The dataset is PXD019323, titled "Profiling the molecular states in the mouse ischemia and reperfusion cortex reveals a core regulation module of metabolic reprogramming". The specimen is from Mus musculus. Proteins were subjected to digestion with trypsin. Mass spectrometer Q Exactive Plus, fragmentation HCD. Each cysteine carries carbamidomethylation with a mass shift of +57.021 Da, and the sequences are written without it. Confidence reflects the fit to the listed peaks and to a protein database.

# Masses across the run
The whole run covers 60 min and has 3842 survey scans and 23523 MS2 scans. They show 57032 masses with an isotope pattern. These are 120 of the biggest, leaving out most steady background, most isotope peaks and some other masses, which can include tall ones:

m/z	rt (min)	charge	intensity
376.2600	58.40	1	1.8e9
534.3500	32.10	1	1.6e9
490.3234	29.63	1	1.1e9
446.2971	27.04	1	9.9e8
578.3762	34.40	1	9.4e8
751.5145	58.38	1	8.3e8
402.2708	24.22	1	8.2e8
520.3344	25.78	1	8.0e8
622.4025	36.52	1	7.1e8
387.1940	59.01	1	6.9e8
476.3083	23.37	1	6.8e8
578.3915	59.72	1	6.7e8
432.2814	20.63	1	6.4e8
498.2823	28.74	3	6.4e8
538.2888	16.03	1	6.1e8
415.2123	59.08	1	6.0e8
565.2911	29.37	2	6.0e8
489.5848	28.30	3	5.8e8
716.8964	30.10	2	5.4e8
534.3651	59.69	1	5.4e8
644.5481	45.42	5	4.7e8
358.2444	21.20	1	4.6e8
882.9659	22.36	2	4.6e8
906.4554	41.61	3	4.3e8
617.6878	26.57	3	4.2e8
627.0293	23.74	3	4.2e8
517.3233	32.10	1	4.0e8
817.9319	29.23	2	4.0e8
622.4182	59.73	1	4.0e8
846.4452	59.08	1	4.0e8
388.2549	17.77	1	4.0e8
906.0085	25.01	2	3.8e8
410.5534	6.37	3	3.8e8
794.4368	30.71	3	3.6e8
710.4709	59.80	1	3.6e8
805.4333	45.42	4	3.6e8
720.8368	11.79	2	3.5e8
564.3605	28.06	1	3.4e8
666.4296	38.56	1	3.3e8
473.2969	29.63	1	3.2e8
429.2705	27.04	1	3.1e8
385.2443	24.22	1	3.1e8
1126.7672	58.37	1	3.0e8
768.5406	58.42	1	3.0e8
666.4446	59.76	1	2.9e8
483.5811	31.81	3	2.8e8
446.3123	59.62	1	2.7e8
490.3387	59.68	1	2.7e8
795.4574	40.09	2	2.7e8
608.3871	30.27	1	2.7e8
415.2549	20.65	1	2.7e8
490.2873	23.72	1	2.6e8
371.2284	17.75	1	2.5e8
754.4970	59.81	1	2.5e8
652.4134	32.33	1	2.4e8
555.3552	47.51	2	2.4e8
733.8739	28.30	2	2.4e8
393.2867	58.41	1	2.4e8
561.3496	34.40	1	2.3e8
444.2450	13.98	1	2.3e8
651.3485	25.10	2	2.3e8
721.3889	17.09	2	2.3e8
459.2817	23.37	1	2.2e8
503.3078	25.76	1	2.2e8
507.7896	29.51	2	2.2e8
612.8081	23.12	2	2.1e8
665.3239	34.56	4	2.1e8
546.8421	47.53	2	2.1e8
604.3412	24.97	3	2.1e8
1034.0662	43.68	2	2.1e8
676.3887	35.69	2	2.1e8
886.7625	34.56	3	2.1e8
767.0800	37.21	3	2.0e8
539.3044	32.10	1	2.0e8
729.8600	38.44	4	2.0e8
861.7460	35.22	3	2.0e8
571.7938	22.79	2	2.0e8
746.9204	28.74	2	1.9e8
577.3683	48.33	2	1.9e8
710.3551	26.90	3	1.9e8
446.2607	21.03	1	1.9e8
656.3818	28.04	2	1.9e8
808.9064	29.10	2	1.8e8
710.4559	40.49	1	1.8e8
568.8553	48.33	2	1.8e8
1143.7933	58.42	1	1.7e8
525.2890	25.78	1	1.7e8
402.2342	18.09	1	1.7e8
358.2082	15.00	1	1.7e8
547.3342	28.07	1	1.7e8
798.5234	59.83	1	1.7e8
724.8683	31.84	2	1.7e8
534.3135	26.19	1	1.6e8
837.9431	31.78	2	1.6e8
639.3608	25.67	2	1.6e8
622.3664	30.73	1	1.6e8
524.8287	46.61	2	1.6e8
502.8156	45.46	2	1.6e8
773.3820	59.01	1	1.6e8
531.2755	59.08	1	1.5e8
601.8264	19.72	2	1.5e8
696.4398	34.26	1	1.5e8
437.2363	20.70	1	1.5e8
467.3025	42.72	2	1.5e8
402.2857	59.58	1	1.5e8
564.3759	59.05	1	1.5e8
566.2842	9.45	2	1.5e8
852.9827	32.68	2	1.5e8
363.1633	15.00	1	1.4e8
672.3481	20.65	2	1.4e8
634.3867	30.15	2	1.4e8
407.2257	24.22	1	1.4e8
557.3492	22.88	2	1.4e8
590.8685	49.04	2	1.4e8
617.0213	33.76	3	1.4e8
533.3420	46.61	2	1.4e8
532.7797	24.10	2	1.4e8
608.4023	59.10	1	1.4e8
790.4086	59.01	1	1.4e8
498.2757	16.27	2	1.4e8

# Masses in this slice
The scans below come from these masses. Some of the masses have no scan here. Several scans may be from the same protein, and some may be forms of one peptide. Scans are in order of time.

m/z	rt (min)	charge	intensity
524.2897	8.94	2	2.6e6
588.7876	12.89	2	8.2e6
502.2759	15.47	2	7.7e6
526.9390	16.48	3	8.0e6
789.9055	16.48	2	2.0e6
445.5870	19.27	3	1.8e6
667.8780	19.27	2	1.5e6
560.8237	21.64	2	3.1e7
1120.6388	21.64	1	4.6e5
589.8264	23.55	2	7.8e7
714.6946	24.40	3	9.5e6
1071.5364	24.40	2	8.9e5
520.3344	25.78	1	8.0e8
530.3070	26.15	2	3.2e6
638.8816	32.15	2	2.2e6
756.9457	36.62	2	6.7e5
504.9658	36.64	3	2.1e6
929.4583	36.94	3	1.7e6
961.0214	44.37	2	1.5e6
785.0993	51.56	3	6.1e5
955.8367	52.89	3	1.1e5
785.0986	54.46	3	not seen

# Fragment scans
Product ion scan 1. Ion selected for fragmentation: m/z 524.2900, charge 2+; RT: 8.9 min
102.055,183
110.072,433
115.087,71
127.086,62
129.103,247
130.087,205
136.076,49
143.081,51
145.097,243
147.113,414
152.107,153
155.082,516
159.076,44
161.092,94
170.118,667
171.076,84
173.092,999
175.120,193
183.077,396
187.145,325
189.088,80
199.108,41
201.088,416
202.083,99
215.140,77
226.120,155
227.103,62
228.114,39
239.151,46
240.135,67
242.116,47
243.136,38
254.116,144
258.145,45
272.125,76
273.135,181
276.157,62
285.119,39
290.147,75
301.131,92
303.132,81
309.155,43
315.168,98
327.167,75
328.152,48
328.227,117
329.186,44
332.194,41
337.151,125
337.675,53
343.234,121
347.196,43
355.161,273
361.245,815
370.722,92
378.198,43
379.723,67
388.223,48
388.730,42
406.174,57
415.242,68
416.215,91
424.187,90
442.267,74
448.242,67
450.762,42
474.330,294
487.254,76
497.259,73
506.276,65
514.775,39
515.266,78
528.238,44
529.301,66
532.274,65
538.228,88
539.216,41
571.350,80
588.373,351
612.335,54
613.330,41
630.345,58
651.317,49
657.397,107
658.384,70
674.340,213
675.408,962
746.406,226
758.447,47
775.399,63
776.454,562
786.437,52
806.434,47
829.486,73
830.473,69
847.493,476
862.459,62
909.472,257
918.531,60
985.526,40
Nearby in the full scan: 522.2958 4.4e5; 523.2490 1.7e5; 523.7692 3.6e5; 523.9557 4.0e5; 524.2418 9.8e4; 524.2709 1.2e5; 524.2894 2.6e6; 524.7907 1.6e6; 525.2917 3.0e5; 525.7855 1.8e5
Best match: EAATSNLK(hib)K (fairly high)
Ion assignments:
  102.055 a1
  115.087 internal AA-CO
  129.103 y1-H2O
  130.087 y1-NH3
  143.081 internal AA
  147.113 y1
  161.092 internal TS-CO
  171.076 internal TS-H2O
  173.092 a2
  183.077 b2-H2O
  189.088 internal TS
  201.088 b2
  202.083 internal SN
  254.116 b3-H2O
  272.125 b3
  285.119 internal TSN-H2O
  303.132 internal TSN
  315.168 internal SNL
  343.234 y2-H2O
  355.161 b4-H2O
  361.245 y2
  379.723 y6-H2O++
  388.730 y6++
  415.242 y7-H2O++
  416.215 internal TSNL
  442.267 internal NLK(hib)
  450.762 y8-H2O++
  474.330 y3
  529.301 internal SNLK(hib)
  571.350 y4-NH3
  588.373 y4
  657.397 y5-H2O
  658.384 y5-NH3
  675.408 y5
  758.447 y6-H2O
  776.454 y6
  829.486 y7-H2O
  847.493 y7
  918.531 y8

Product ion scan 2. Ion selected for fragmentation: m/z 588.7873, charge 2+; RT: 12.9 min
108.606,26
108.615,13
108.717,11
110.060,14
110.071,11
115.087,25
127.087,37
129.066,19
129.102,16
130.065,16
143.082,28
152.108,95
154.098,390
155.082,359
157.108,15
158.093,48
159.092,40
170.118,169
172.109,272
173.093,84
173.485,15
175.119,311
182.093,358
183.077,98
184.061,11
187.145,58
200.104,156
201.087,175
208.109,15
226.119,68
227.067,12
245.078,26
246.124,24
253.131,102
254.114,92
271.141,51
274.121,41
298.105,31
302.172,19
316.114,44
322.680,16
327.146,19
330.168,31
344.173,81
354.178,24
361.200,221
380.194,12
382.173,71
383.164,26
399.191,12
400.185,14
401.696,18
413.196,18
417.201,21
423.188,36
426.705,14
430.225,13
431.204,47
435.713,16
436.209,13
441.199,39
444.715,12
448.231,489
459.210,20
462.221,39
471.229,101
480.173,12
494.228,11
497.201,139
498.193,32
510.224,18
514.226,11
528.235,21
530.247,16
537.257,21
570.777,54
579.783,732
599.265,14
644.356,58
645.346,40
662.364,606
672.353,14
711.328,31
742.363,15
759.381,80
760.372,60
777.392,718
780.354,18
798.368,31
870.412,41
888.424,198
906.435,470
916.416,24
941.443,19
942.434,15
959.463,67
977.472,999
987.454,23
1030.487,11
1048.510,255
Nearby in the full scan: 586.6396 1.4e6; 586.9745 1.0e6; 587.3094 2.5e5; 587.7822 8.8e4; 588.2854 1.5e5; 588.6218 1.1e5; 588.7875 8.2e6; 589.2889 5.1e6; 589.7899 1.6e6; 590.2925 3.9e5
Best match: QAAEDK(hib)SWR (fairly high)
Ion assignments:
  115.087 internal AA-CO
  143.082 internal AA
  157.108 y1-H2O
  158.093 y1-NH3
  159.092 imm W
  172.109 a2
  173.093 internal AE-CO
  175.119 y1
  182.093 b2-H2O
  183.077 b2-NH3
  200.104 b2
  201.087 internal AE
  227.067 internal ED-H2O
  245.078 internal ED
  246.124 internal SW-CO
  253.131 b3-H2O
  254.114 b3-NH3
  271.141 b3
  274.121 internal SW
  298.105 internal AED-H2O
  302.172 internal K(hib)S
  316.114 internal AED
  322.680 y4-H2O++
  330.168 internal DK(hib)
  344.173 y2-NH3
  361.200 y2
  380.194 y5-H2O++
  382.173 b4-H2O
  399.191 internal DK(hib)S-H2O
  400.185 b4
  417.201 internal DK(hib)S
  430.225 y3-H2O
  431.204 y3-NH3
  441.199 internal EDK(hib)-H2O
  444.715 y6-H2O++
  448.231 y3
  459.210 internal EDK(hib)
  497.201 b5-H2O
  530.247 internal AEDK(hib)
  579.783 prec-H2O++
  644.356 y4-H2O
  662.364 y4
  711.328 b6-H2O
  759.381 y5-H2O
  760.372 y5-NH3
  777.392 y5
  798.368 b7-H2O
  888.424 y6-H2O
  906.435 y6
  959.463 y7-H2O
  977.472 y7
  1048.510 y8

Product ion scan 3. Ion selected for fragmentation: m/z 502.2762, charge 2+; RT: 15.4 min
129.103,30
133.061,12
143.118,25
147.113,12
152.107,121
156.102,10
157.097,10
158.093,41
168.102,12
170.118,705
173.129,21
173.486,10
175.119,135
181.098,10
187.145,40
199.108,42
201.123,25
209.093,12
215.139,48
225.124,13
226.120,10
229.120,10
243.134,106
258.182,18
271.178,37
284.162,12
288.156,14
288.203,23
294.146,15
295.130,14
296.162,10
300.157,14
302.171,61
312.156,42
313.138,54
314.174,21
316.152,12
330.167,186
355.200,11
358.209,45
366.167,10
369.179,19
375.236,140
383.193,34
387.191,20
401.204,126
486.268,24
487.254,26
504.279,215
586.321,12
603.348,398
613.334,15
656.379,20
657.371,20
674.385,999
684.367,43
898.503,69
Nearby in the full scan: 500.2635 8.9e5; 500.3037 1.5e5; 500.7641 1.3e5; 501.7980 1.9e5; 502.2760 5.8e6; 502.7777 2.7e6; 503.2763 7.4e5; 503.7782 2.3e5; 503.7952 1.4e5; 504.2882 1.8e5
Best match: DK(hib)AVESLR (fairly high)
Ion assignments:
  158.093 y1-NH3
  173.129 internal SL-CO
  175.119 y1
  201.123 internal SL
  229.120 internal VE
  271.178 y2-NH3
  288.203 y2
  300.157 internal AVE
  312.156 b2-H2O
  313.138 b2-NH3
  316.152 internal VES
  330.167 b2
  358.209 y3-NH3
  375.236 y3
  383.193 b3-H2O
  387.191 internal AVES
  401.204 b3
  486.268 y4-H2O
  487.254 y4-NH3
  504.279 y4
  586.321 y5-NH3
  603.348 y5
  656.379 y6-H2O
  674.385 y6

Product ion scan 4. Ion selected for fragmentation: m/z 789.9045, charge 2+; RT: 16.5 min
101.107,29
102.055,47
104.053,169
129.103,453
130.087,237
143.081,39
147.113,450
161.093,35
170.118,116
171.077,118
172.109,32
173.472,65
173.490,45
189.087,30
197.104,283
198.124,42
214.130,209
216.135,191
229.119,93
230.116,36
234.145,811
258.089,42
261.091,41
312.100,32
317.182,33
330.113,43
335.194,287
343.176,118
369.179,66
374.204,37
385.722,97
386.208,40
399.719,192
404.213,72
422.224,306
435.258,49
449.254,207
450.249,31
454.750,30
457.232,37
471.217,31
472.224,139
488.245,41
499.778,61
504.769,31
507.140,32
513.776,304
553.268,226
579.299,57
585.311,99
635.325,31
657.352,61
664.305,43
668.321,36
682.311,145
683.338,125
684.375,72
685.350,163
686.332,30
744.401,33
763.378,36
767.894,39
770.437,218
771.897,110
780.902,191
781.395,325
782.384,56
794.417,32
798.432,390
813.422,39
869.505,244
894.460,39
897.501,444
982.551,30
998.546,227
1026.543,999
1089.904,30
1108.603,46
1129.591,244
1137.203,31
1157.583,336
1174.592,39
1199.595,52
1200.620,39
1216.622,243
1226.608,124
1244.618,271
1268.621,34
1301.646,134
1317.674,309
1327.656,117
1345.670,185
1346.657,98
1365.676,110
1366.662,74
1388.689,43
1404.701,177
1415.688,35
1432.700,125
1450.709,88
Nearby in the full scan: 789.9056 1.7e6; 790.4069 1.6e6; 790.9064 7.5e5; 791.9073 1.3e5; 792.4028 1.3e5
Best match: GRPCK(hib)IVEMSTSK (fairly high)
Ion assignments:
  101.107 imm K
  102.055 imm E
  104.053 imm M
  129.103 y1-H2O
  130.087 y1-NH3
  147.113 y1
  161.093 internal ST-CO
  171.077 internal ST-H2O
  189.087 internal ST
  197.104 b2-NH3
  214.130 b2
  216.135 y2-H2O
  229.119 internal VE
  234.145 y2
  258.089 internal PC
  261.091 internal EM
  317.182 y3-H2O
  335.194 y3
  399.719 b6++
  404.213 y4-H2O
  422.224 y4
  449.254 b7++
  471.217 b4
  472.224 internal PCK(hib)
  504.769 b8-H2O++
  513.776 b8++
  553.268 y5
  579.299 b9++
  585.311 internal PCK(hib)I
  657.352 a5
  664.305 y6-H2O
  668.321 b5-NH3
  682.311 y6
  683.338 y11++
  684.375 internal PCK(hib)IV
  685.350 b5
  763.378 y7-H2O
  770.437 a6
  780.902 prec-H2O++
  781.395 prec-NH3++
  798.432 b6
  813.422 internal PCK(hib)IVE
  869.505 a7
  894.460 y8
  897.501 b7
  998.546 a8
  1026.543 b8
  1108.603 y9
  1129.591 a9
  1157.583 b9
  1216.622 a10
  1226.608 b10-H2O
  1244.618 b10
  1268.621 y10
  1317.674 a11
  1327.656 b11-H2O
  1345.670 b11
  1365.676 y11
  1404.701 a12
  1415.688 b12-NH3
  1432.700 b12

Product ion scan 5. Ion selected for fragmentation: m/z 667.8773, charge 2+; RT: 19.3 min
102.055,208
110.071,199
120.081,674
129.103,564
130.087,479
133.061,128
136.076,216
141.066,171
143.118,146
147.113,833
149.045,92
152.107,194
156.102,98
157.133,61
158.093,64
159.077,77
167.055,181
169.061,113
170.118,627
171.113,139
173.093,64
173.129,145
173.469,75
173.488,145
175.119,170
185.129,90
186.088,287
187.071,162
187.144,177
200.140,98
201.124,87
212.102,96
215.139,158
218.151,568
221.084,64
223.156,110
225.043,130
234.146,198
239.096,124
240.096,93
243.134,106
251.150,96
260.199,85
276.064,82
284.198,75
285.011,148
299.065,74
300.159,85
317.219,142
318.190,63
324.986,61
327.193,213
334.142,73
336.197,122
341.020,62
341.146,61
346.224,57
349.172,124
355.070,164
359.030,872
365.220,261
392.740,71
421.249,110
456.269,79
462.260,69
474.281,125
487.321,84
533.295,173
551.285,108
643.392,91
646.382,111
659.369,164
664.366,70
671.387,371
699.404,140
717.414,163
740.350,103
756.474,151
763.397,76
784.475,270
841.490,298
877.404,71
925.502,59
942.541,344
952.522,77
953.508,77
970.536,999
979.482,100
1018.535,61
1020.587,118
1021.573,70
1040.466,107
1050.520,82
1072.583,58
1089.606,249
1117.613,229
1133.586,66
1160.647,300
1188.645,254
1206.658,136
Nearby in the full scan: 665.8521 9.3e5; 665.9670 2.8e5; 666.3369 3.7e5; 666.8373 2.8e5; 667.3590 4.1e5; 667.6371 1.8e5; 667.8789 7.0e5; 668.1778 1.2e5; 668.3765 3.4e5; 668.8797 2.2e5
Best match: RAAASK(hib)LGEFAK (fairly high)
Ion assignments:
  102.055 imm E
  120.081 imm F
  129.103 y1-H2O
  130.087 y1-NH3
  147.113 y1
  200.140 y2-H2O
  201.124 y2-NH3
  218.151 y2
  300.159 internal LGE
  327.193 b6-H2O++
  334.142 internal GEF
  336.197 b6++
  365.220 y3
  392.740 b7++
  421.249 b8++
  551.285 y5
  643.392 a6
  659.369 prec-NH3++
  664.366 y6
  671.387 b6
  756.474 a7
  784.475 b7
  841.490 b8
  942.541 a9
  952.522 b9-H2O
  953.508 b9-NH3
  970.536 b9
  1089.606 y10-H2O
  1117.613 b10
  1160.647 y11-H2O
  1188.645 b11

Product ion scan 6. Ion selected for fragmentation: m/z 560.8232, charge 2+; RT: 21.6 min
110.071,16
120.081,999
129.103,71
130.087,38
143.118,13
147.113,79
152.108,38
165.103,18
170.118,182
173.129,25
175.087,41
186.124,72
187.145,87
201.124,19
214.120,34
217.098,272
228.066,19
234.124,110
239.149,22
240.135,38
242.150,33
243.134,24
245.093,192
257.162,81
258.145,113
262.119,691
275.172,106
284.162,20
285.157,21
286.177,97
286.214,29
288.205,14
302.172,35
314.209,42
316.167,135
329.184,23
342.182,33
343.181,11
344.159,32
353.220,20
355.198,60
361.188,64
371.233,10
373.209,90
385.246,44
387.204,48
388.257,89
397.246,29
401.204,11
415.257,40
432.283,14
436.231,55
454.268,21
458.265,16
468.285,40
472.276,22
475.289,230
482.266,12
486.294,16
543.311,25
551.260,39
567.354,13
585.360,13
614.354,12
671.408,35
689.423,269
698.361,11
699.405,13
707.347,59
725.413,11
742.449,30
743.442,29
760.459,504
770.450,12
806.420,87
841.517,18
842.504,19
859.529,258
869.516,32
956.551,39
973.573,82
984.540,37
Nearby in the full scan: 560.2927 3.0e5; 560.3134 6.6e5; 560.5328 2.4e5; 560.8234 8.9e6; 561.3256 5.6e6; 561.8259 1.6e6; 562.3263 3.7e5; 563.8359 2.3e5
Best match: FNVAK(hib)SLQK (fairly high)
Ion assignments:
  120.081 imm F
  129.103 y1-H2O
  130.087 y1-NH3
  147.113 y1
  173.129 internal SL-CO
  186.124 internal NV-CO
  201.124 internal SL
  214.120 internal NV
  234.124 a2
  242.150 internal LQ
  245.093 b2-NH3
  257.162 y2-H2O
  258.145 y2-NH3
  262.119 b2
  275.172 y2
  284.162 internal K(hib)S-H2O
  285.157 internal NVA
  286.177 internal AK(hib)
  302.172 internal K(hib)S
  329.184 internal SLQ
  343.181 b3-H2O
  344.159 b3-NH3
  355.198 internal AK(hib)S-H2O
  361.188 b3
  371.233 y3-NH3
  373.209 internal AK(hib)S
  385.246 internal VAK(hib)
  388.257 y3
  397.246 internal K(hib)SL-H2O
  415.257 internal K(hib)SL
  458.265 y4-NH3
  472.276 internal VAK(hib)S
  475.289 y4
  486.294 internal AK(hib)SL
  543.311 internal K(hib)SLQ
  671.408 y5-H2O
  689.423 y5
  742.449 y6-H2O
  760.459 y6
  841.517 y7-H2O
  842.504 y7-NH3
  859.529 y7
  956.551 y8-NH3
  973.573 y8

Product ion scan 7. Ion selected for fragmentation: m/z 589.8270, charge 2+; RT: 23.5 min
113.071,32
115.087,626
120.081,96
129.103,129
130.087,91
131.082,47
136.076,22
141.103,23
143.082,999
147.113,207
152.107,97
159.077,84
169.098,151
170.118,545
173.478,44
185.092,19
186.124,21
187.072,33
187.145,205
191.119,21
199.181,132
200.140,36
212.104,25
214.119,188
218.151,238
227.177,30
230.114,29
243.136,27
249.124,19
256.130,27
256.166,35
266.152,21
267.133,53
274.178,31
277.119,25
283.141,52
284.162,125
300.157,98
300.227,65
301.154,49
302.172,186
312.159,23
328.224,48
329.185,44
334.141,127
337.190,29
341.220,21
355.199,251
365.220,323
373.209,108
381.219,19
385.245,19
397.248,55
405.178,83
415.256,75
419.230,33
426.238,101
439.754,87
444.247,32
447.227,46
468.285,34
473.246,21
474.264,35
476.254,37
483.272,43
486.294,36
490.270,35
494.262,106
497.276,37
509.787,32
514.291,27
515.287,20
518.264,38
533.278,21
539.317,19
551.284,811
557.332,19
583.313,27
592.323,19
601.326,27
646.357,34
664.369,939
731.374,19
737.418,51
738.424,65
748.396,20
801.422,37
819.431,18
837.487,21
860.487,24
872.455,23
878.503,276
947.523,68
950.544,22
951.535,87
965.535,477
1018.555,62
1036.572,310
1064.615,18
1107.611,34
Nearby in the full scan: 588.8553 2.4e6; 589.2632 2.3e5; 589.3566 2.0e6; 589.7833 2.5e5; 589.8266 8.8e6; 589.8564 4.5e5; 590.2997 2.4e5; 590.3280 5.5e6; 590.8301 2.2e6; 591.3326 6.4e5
Against scan 5, the neutral mass is about 156.10 Da lighter. Shared peaks include scan 5's y1, y2, y3, y5 and y6. Shifted by that mass: scan 5's b6 to 515.287 (b5 here).
Best match: AAASK(hib)LGEFAK (fairly high)
Ion assignments:
  115.087 a2
  120.081 imm F
  129.103 y1-H2O
  130.087 y1-NH3
  131.082 internal AS-CO
  143.082 b2
  147.113 y1
  159.077 internal AS
  186.124 a3
  187.072 internal GE
  200.140 y2-H2O
  212.104 internal AAS-H2O
  214.119 b3
  218.151 y2
  230.114 internal AAS
  249.124 internal EF-CO
  274.178 internal SK(hib)-CO
  277.119 internal EF
  283.141 b4-H2O
  284.162 internal SK(hib)-H2O
  300.157 internal LGE
  300.227 internal K(hib)L-CO
  301.154 b4
  302.172 internal SK(hib)
  328.224 internal K(hib)L
  334.141 internal GEF
  355.199 internal ASK(hib)-H2O
  365.220 y3
  373.209 internal ASK(hib)
  385.245 internal K(hib)LG
  397.248 internal SK(hib)L-H2O
  405.178 internal GEFA
  415.256 internal SK(hib)L
  439.754 y7++
  444.247 internal AASK(hib)
  447.227 internal LGEF
  474.264 y8-H2O++
  476.254 y4-H2O
  483.272 y8++
  486.294 internal ASK(hib)L
  494.262 y4
  497.276 b5-H2O
  509.787 y9-H2O++
  514.291 internal K(hib)LGE
  515.287 b5
  533.278 y5-H2O
  551.284 y5
  646.357 y6-H2O
  664.369 y6
  860.487 y7-H2O
  878.503 y7
  947.523 y8-H2O
  965.535 y8
  1018.555 y9-H2O
  1036.572 y9
  1107.611 y10

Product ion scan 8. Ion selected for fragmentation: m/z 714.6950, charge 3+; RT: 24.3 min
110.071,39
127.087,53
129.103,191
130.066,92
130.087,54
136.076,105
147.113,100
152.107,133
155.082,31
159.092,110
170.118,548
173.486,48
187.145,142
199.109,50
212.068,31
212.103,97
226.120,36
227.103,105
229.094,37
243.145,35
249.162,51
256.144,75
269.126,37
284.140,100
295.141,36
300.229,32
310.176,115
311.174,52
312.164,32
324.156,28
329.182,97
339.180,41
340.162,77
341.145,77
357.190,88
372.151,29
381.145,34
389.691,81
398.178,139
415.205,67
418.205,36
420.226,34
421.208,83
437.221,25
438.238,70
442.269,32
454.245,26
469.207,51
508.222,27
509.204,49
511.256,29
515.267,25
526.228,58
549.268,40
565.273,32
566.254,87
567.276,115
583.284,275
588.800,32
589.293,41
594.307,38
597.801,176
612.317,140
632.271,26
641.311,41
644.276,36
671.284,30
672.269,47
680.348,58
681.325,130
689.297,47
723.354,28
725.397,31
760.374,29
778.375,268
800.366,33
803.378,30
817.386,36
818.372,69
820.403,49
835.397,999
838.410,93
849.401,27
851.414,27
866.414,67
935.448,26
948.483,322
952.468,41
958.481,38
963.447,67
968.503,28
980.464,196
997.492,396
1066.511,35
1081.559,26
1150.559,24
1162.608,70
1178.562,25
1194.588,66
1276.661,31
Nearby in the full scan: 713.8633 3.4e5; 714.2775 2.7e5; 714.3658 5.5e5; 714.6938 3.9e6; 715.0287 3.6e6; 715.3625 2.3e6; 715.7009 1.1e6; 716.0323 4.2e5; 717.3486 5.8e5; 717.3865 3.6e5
Best match: KNNPEPWNK(hib)LGPNEQYK (fairly high)
Ion assignments:
  127.087 internal GP-CO
  129.103 y1-H2O
  130.087 y1-NH3
  136.076 imm Y
  147.113 y1
  155.082 internal GP
  159.092 imm W
  199.109 internal PE-CO
  212.103 internal NP
  226.120 b2-NH3
  227.103 internal PE
  229.094 internal NN
  243.145 b2
  269.126 internal GPN
  284.140 y4++
  310.176 y2
  324.156 internal PEP
  329.182 internal NK(hib)
  339.180 b3-H2O
  340.162 b3-NH3
  341.145 internal NPE
  357.190 b3
  372.151 internal NEQ
  389.691 y6++
  418.205 y7++
  420.226 y3-H2O
  421.208 y3-NH3
  437.221 b4-NH3
  438.238 y3
  442.269 internal NK(hib)L
  454.245 b4
  469.207 internal PNEQ
  515.267 internal WNK(hib)
  549.268 y4-H2O
  565.273 b5-H2O
  566.254 b5-NH3
  567.276 y4
  583.284 b5
  588.800 b9-H2O++
  589.293 b9-NH3++
  597.801 b9++
  612.317 internal PWNK(hib)
  632.271 internal PNEQY
  680.348 b6
  681.325 y5
  723.354 y11-NH3++
  725.397 internal PWNK(hib)L
  760.374 y6-H2O
  778.375 y6
  817.386 y7-H2O
  818.372 y7-NH3
  835.397 y7
  838.410 internal PEPWNK(hib)
  849.401 b7-NH3
  866.414 b7
  948.483 y8
  952.468 a8
  963.447 b8-NH3
  980.464 b8
  1162.608 y9
  1194.588 b9
  1276.661 y10

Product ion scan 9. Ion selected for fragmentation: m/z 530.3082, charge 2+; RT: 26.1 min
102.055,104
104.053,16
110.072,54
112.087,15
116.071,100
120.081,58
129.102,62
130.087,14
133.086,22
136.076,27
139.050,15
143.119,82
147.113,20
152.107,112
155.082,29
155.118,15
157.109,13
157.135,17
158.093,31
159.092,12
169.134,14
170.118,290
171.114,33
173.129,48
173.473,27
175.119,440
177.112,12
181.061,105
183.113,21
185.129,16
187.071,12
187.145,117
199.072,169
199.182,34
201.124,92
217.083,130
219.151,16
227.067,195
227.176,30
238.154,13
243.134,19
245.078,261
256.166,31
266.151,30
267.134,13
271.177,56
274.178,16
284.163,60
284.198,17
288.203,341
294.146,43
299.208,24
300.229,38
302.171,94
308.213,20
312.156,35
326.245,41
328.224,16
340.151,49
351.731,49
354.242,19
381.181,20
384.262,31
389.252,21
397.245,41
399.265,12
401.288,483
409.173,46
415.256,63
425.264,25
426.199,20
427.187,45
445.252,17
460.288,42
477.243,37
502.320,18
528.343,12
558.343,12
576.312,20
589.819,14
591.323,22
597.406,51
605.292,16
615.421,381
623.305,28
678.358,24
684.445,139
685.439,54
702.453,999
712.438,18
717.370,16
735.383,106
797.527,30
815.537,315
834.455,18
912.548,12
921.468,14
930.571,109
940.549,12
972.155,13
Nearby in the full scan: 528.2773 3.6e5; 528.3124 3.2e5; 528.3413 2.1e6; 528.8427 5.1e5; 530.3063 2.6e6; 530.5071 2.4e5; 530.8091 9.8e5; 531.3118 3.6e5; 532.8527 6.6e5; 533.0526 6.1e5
Best match: EDLSK(hib)IIR (fairly high)
Ion assignments:
  102.055 a1
  112.087 imm R-NH3
  157.109 y1-H2O
  158.093 y1-NH3
  173.129 internal LS-CO
  175.119 y1
  183.113 internal LS-H2O
  199.182 internal II-CO
  201.124 internal LS
  217.083 a2
  227.067 b2-H2O
  227.176 internal II
  245.078 b2
  271.177 y2-NH3
  274.178 internal SK(hib)-CO
  284.163 internal SK(hib)-H2O
  288.203 y2
  300.229 internal K(hib)I-CO
  302.171 internal SK(hib)
  308.213 y4++
  328.224 internal K(hib)I
  340.151 b3-H2O
  351.731 y5++
  384.262 y3-NH3
  397.245 internal LSK(hib)-H2O
  399.265 y6-H2O++
  401.288 y3
  415.256 internal LSK(hib)
  427.187 b4-H2O
  528.343 internal LSK(hib)I
  597.406 y4-H2O
  615.421 y4
  684.445 y5-H2O
  702.453 y5
  797.527 y6-H2O
  815.537 y6
  912.548 y7-H2O
  930.571 y7

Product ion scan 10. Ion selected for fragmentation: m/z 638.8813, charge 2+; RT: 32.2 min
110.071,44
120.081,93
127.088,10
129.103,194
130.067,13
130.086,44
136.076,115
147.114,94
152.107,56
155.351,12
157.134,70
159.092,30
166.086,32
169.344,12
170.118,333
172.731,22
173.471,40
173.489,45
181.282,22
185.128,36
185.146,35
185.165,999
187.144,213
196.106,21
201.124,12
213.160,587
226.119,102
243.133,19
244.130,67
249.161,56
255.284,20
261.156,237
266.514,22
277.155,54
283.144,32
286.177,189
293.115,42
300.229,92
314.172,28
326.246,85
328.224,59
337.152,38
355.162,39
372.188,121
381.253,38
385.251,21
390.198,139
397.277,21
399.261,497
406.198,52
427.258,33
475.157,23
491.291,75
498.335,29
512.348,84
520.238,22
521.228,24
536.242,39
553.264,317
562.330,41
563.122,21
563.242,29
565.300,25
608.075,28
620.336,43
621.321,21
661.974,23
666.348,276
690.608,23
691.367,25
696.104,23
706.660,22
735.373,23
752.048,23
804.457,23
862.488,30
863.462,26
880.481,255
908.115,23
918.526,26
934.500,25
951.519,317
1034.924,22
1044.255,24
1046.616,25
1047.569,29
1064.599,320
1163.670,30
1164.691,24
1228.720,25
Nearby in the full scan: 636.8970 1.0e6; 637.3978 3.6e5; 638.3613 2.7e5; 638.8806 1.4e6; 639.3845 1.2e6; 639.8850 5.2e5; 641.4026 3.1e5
Best match: LVLAK(hib)LYENK (fairly high)
Ion assignments:
  129.103 y1-H2O
  130.086 y1-NH3
  136.076 imm Y
  147.114 y1
  157.134 internal LA-CO
  185.128 internal LA
  185.165 a2
  213.160 b2
  244.130 y2-NH3
  249.161 internal LY-CO
  261.156 y2
  277.155 internal LY
  286.177 internal AK(hib)
  293.115 internal YE
  300.229 internal K(hib)L-CO
  326.246 b3
  328.224 internal K(hib)L
  372.188 y3-H2O
  390.198 y3
  397.277 b4
  399.261 internal LAK(hib)
  406.198 internal LYE
  491.291 internal K(hib)LY
  512.348 internal LAK(hib)L
  520.238 internal LYEN
  536.242 y4-NH3
  553.264 y4
  666.348 y5
  863.462 y6-NH3
  880.481 y6
  934.500 y7-NH3
  951.519 y7
  1047.569 y8-NH3
  1064.599 y8
  1163.670 y9

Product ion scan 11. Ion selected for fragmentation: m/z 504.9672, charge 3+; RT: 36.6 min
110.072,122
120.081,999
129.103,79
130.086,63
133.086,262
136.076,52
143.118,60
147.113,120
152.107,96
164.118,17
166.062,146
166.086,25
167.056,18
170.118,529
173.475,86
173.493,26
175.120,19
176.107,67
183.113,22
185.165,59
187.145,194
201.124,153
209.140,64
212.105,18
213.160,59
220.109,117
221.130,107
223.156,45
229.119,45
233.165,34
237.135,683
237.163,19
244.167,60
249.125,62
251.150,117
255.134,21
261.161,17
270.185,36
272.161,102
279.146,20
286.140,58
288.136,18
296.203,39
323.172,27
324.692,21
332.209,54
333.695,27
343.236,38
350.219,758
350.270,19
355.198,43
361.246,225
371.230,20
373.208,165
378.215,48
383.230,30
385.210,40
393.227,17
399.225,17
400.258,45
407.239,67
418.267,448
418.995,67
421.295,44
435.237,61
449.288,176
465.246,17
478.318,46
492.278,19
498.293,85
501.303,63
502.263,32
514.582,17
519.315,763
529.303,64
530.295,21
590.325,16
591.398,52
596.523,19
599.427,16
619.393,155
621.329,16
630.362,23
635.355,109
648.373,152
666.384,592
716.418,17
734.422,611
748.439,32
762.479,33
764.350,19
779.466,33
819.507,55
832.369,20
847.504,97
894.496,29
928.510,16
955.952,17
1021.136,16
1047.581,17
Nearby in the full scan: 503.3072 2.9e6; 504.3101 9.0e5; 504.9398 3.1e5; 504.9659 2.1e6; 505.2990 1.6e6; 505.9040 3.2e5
Best match: VHLVGIDIFTGK(hib)K (fairly high)
Ion assignments:
  110.072 imm H
  120.081 imm F
  129.103 y1-H2O
  130.086 y1-NH3
  147.113 y1
  185.165 internal LV-CO
  201.124 y3-NH3++
  209.140 a2
  213.160 internal LV
  221.130 internal FT-CO
  223.156 internal HL-CO
  229.119 internal ID
  233.165 internal IF-CO
  237.135 b2
  244.167 internal GK(hib)-CO
  249.125 internal FT
  251.150 internal HL
  261.161 internal IF
  272.161 internal GK(hib)
  286.140 internal GID
  324.692 y5-H2O++
  332.209 b3-H2O
  333.695 y5++
  343.236 y2-H2O
  350.219 b3
  355.198 internal TGK(hib)-H2O
  361.246 y2
  373.208 internal TGK(hib)
  385.210 internal VGID
  399.225 internal GIDI
  400.258 y3-H2O
  407.239 internal HLVG
  418.267 y3
  421.295 a4
  449.288 b4
  501.303 y4-H2O
  519.315 y4
  591.398 a6
  619.393 b6
  630.362 y11-NH3++
  648.373 y5-H2O
  666.384 y5
  734.422 b7
  779.466 y6
  819.507 a8
  847.504 b8
  894.496 y7
  1047.581 y9-NH3

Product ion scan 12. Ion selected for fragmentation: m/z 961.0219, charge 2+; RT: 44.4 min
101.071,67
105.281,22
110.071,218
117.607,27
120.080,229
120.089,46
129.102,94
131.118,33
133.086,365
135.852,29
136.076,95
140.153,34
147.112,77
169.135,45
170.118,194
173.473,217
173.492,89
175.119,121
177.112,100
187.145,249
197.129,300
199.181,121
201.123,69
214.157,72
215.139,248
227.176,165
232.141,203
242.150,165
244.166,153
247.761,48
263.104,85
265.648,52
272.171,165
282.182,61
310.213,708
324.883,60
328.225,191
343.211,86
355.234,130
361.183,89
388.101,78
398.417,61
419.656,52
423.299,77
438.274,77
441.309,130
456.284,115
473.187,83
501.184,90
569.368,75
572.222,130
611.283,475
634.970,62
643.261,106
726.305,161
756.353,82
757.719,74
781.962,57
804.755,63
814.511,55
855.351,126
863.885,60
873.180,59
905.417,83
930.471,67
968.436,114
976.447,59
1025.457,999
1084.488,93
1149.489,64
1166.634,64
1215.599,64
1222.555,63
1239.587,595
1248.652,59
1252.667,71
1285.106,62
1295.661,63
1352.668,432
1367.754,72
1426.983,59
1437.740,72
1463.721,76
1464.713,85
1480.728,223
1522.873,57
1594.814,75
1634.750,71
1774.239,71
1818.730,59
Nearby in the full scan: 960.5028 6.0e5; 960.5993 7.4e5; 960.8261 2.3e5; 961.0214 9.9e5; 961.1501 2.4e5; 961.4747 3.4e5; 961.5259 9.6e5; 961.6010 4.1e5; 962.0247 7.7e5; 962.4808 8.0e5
Best match: LTLLQLK(hib)GLEDSYEGR (fairly high)
Ion assignments:
  101.071 imm Q
  136.076 imm Y
  175.119 y1
  187.145 a2
  197.129 b2-H2O
  199.181 internal LL-CO
  214.157 internal LQ-CO
  215.139 b2
  227.176 internal LL
  232.141 y2
  242.150 internal LQ
  310.213 b3-H2O
  328.225 b3
  355.234 internal LLQ
  361.183 y3
  423.299 b4-H2O
  441.309 b4
  456.284 internal QLK(hib)
  569.368 b5
  611.283 y5
  726.305 y6
  855.351 y7
  968.436 y8
  1025.457 y9
  1222.555 y10-NH3
  1239.587 y10
  1352.668 y11
  1463.721 y12-NH3
  1464.713 y12-NH3 isotope
  1480.728 y12

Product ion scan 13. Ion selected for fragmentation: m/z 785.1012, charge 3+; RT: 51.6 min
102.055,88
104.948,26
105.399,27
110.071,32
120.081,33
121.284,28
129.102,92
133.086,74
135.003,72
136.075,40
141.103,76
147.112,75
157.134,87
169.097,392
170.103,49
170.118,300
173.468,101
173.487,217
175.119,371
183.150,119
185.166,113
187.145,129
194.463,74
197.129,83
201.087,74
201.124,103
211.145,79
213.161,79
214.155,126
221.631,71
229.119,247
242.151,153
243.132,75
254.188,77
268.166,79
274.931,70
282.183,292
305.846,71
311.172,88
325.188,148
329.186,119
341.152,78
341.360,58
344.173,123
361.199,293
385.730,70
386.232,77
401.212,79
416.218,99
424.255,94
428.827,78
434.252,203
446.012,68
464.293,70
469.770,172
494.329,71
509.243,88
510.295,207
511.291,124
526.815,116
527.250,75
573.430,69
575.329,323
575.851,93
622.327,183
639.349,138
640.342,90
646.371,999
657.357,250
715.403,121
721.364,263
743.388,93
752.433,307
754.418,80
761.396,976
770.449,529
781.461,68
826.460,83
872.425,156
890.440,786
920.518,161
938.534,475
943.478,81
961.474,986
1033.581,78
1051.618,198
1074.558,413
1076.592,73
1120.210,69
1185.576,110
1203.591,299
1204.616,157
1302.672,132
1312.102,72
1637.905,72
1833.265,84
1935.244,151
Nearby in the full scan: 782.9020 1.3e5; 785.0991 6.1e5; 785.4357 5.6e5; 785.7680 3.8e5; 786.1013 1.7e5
Best match: QLSQSLLPAIVELAEDAK(hib)WR (fairly high)
Ion assignments:
  102.055 imm E
  141.103 internal PA-CO
  169.097 internal PA
  170.103 internal PA isotope
  175.119 y1
  183.150 internal LP-CO
  185.166 internal IV-CO
  201.087 internal AE
  201.124 internal LS
  211.145 internal LP
  213.161 internal IV
  214.155 a2
  229.119 internal VE
  242.151 b2
  282.183 internal LPA
  311.172 b3-H2O
  329.186 b3
  344.173 y2-NH3
  361.199 y2
  416.218 internal LSQS
  510.295 internal PAIVE
  527.250 b5-NH3
  575.329 y3
  639.349 b6-H2O
  646.371 y4
  657.357 b6
  743.388 y5-H2O
  752.433 b7-H2O
  761.396 y5
  770.449 b7
  872.425 y6-H2O
  890.440 y6
  920.518 b9-H2O
  938.534 b9
  961.474 y7
  1051.618 b10
  1074.558 y8
  1302.672 y10

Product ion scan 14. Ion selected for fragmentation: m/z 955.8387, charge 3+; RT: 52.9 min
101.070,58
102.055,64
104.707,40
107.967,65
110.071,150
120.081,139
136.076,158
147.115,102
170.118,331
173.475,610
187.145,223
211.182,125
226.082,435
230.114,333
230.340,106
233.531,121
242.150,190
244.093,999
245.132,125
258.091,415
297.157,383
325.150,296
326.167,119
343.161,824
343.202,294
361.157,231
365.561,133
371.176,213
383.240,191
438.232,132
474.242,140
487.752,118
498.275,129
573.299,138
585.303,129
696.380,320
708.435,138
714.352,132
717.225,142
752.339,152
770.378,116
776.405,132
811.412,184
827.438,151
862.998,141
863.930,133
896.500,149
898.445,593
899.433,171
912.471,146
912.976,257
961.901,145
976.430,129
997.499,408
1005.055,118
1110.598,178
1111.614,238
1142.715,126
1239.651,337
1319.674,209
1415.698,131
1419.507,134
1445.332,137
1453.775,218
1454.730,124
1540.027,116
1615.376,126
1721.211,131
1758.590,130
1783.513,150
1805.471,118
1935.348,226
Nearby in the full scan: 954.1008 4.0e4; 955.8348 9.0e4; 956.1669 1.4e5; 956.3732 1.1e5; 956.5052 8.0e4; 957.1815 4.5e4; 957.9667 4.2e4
Best match: ENVIMTQILPCIK(hib)ELVSDANQHVK (fairly high)
Ion assignments:
  101.070 imm Q
  102.055 a1
  110.071 imm H
  147.115 y1
  226.082 b2-H2O
  244.093 b2
  325.150 b3-H2O
  343.161 b3
  361.157 internal MTQ
  371.176 internal LPC
  383.240 y3
  438.232 b4-H2O
  474.242 internal IMTQ
  696.380 y6
  714.352 internal PCIK(hib)E
  811.412 y7
  827.438 internal PCIK(hib)EL
  863.930 y14++
  898.445 y8
  912.471 y15++
  912.976 y15++ isotope
  997.499 y9
  1110.598 y10
  1239.651 y11
  1453.775 y12

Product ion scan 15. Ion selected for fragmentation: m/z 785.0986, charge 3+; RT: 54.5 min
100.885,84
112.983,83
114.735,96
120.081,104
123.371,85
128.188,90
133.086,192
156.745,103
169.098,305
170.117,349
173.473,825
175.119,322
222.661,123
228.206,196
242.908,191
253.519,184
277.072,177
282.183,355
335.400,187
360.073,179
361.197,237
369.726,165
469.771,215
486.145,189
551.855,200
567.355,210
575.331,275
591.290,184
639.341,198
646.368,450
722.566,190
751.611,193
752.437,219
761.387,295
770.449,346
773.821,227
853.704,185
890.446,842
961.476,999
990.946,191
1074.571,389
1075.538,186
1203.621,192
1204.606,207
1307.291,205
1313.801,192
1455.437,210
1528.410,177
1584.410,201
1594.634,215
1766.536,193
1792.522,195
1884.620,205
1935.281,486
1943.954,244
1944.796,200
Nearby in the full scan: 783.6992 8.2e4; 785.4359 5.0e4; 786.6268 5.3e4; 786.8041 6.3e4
Same precursor as scan 13, but 3 min later. The peaks in common include that scan's y1, y2, y3, y4, y5, y6, y7 and y8.
Best match: QLSQSLLPAIVELAEDAK(hib)WR (fairly high)
Ion assignments:
  175.119 y1
  282.183 internal LPA
  361.197 y2
  575.331 y3
  639.341 b6-H2O
  646.368 y4
  752.437 b7-H2O
  761.387 y5
  770.449 b7
  890.446 y6
  961.476 y7
  1074.571 y8
  1203.621 y9

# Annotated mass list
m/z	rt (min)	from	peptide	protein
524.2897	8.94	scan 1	EAATSNLK(hib)K	Ppp2r1a
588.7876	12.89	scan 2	QAAEDK(hib)SWR	Ppp2r1a (or a close relative)
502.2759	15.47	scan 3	DK(hib)AVESLR	Ppp2r1a (or a close relative)
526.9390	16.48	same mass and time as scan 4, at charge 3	GRPCK(hib)IVEMSTSK	Eif5a (or a close relative)
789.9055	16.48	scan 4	GRPCK(hib)IVEMSTSK	Eif5a (or a close relative)
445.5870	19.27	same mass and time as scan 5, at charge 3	RAAASK(hib)LGEFAK	Ppp2r1a (or a close relative)
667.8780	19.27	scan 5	RAAASK(hib)LGEFAK	Ppp2r1a (or a close relative)
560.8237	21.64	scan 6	FNVAK(hib)SLQK	Ppp2r1a (or a close relative)
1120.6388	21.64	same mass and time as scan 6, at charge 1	FNVAK(hib)SLQK	Ppp2r1a (or a close relative)
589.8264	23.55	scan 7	AAASK(hib)LGEFAK	Ppp2r1a (or a close relative)
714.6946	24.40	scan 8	KNNPEPWNK(hib)LGPNEQYK	Ndufa4
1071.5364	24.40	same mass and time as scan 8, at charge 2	KNNPEPWNK(hib)LGPNEQYK	Ndufa4
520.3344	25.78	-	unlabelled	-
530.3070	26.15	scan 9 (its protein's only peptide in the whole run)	EDLSK(hib)IIR	Fam98b (rests on one peptide)
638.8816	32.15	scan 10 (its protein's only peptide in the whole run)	LVLAK(hib)LYENK	Impact (rests on one peptide)
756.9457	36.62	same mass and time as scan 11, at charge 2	VHLVGIDIFTGK(hib)K	Eif5a (or a close relative)
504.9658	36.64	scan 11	VHLVGIDIFTGK(hib)K	Eif5a (or a close relative)
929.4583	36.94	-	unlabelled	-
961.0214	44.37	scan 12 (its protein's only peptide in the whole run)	LTLLQLK(hib)GLEDSYEGR	Plbd2 (rests on one peptide)
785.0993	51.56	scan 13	QLSQSLLPAIVELAEDAK(hib)WR	Ppp2r1a (or a close relative)
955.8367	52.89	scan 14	ENVIMTQILPCIK(hib)ELVSDANQHVK	Ppp2r1a
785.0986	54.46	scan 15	QLSQSLLPAIVELAEDAK(hib)WR	Ppp2r1a (or a close relative)

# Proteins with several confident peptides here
- Scans 1, 2, 3, 5, 6, 7, 13, 14 and 15: 8 peptides of Serine/threonine-protein phosphatase 2A 65 kDa regulatory subunit A alpha isoform (Ppp2r1a, Q76MZ3). These scans cover residues 106-113, 183-194, 250-258, 319-342, 399-418, 460-468 and 538-546 of its 589 residues. 6 of the peptides could also come from a close relative.
- Scans 4 and 11: 2 peptides of Eukaryotic translation initiation factor 5A-1 (Eif5a, P63242). These scans cover residues 35-47 and 56-68 of its 154 residues. Each could also come from a close relative.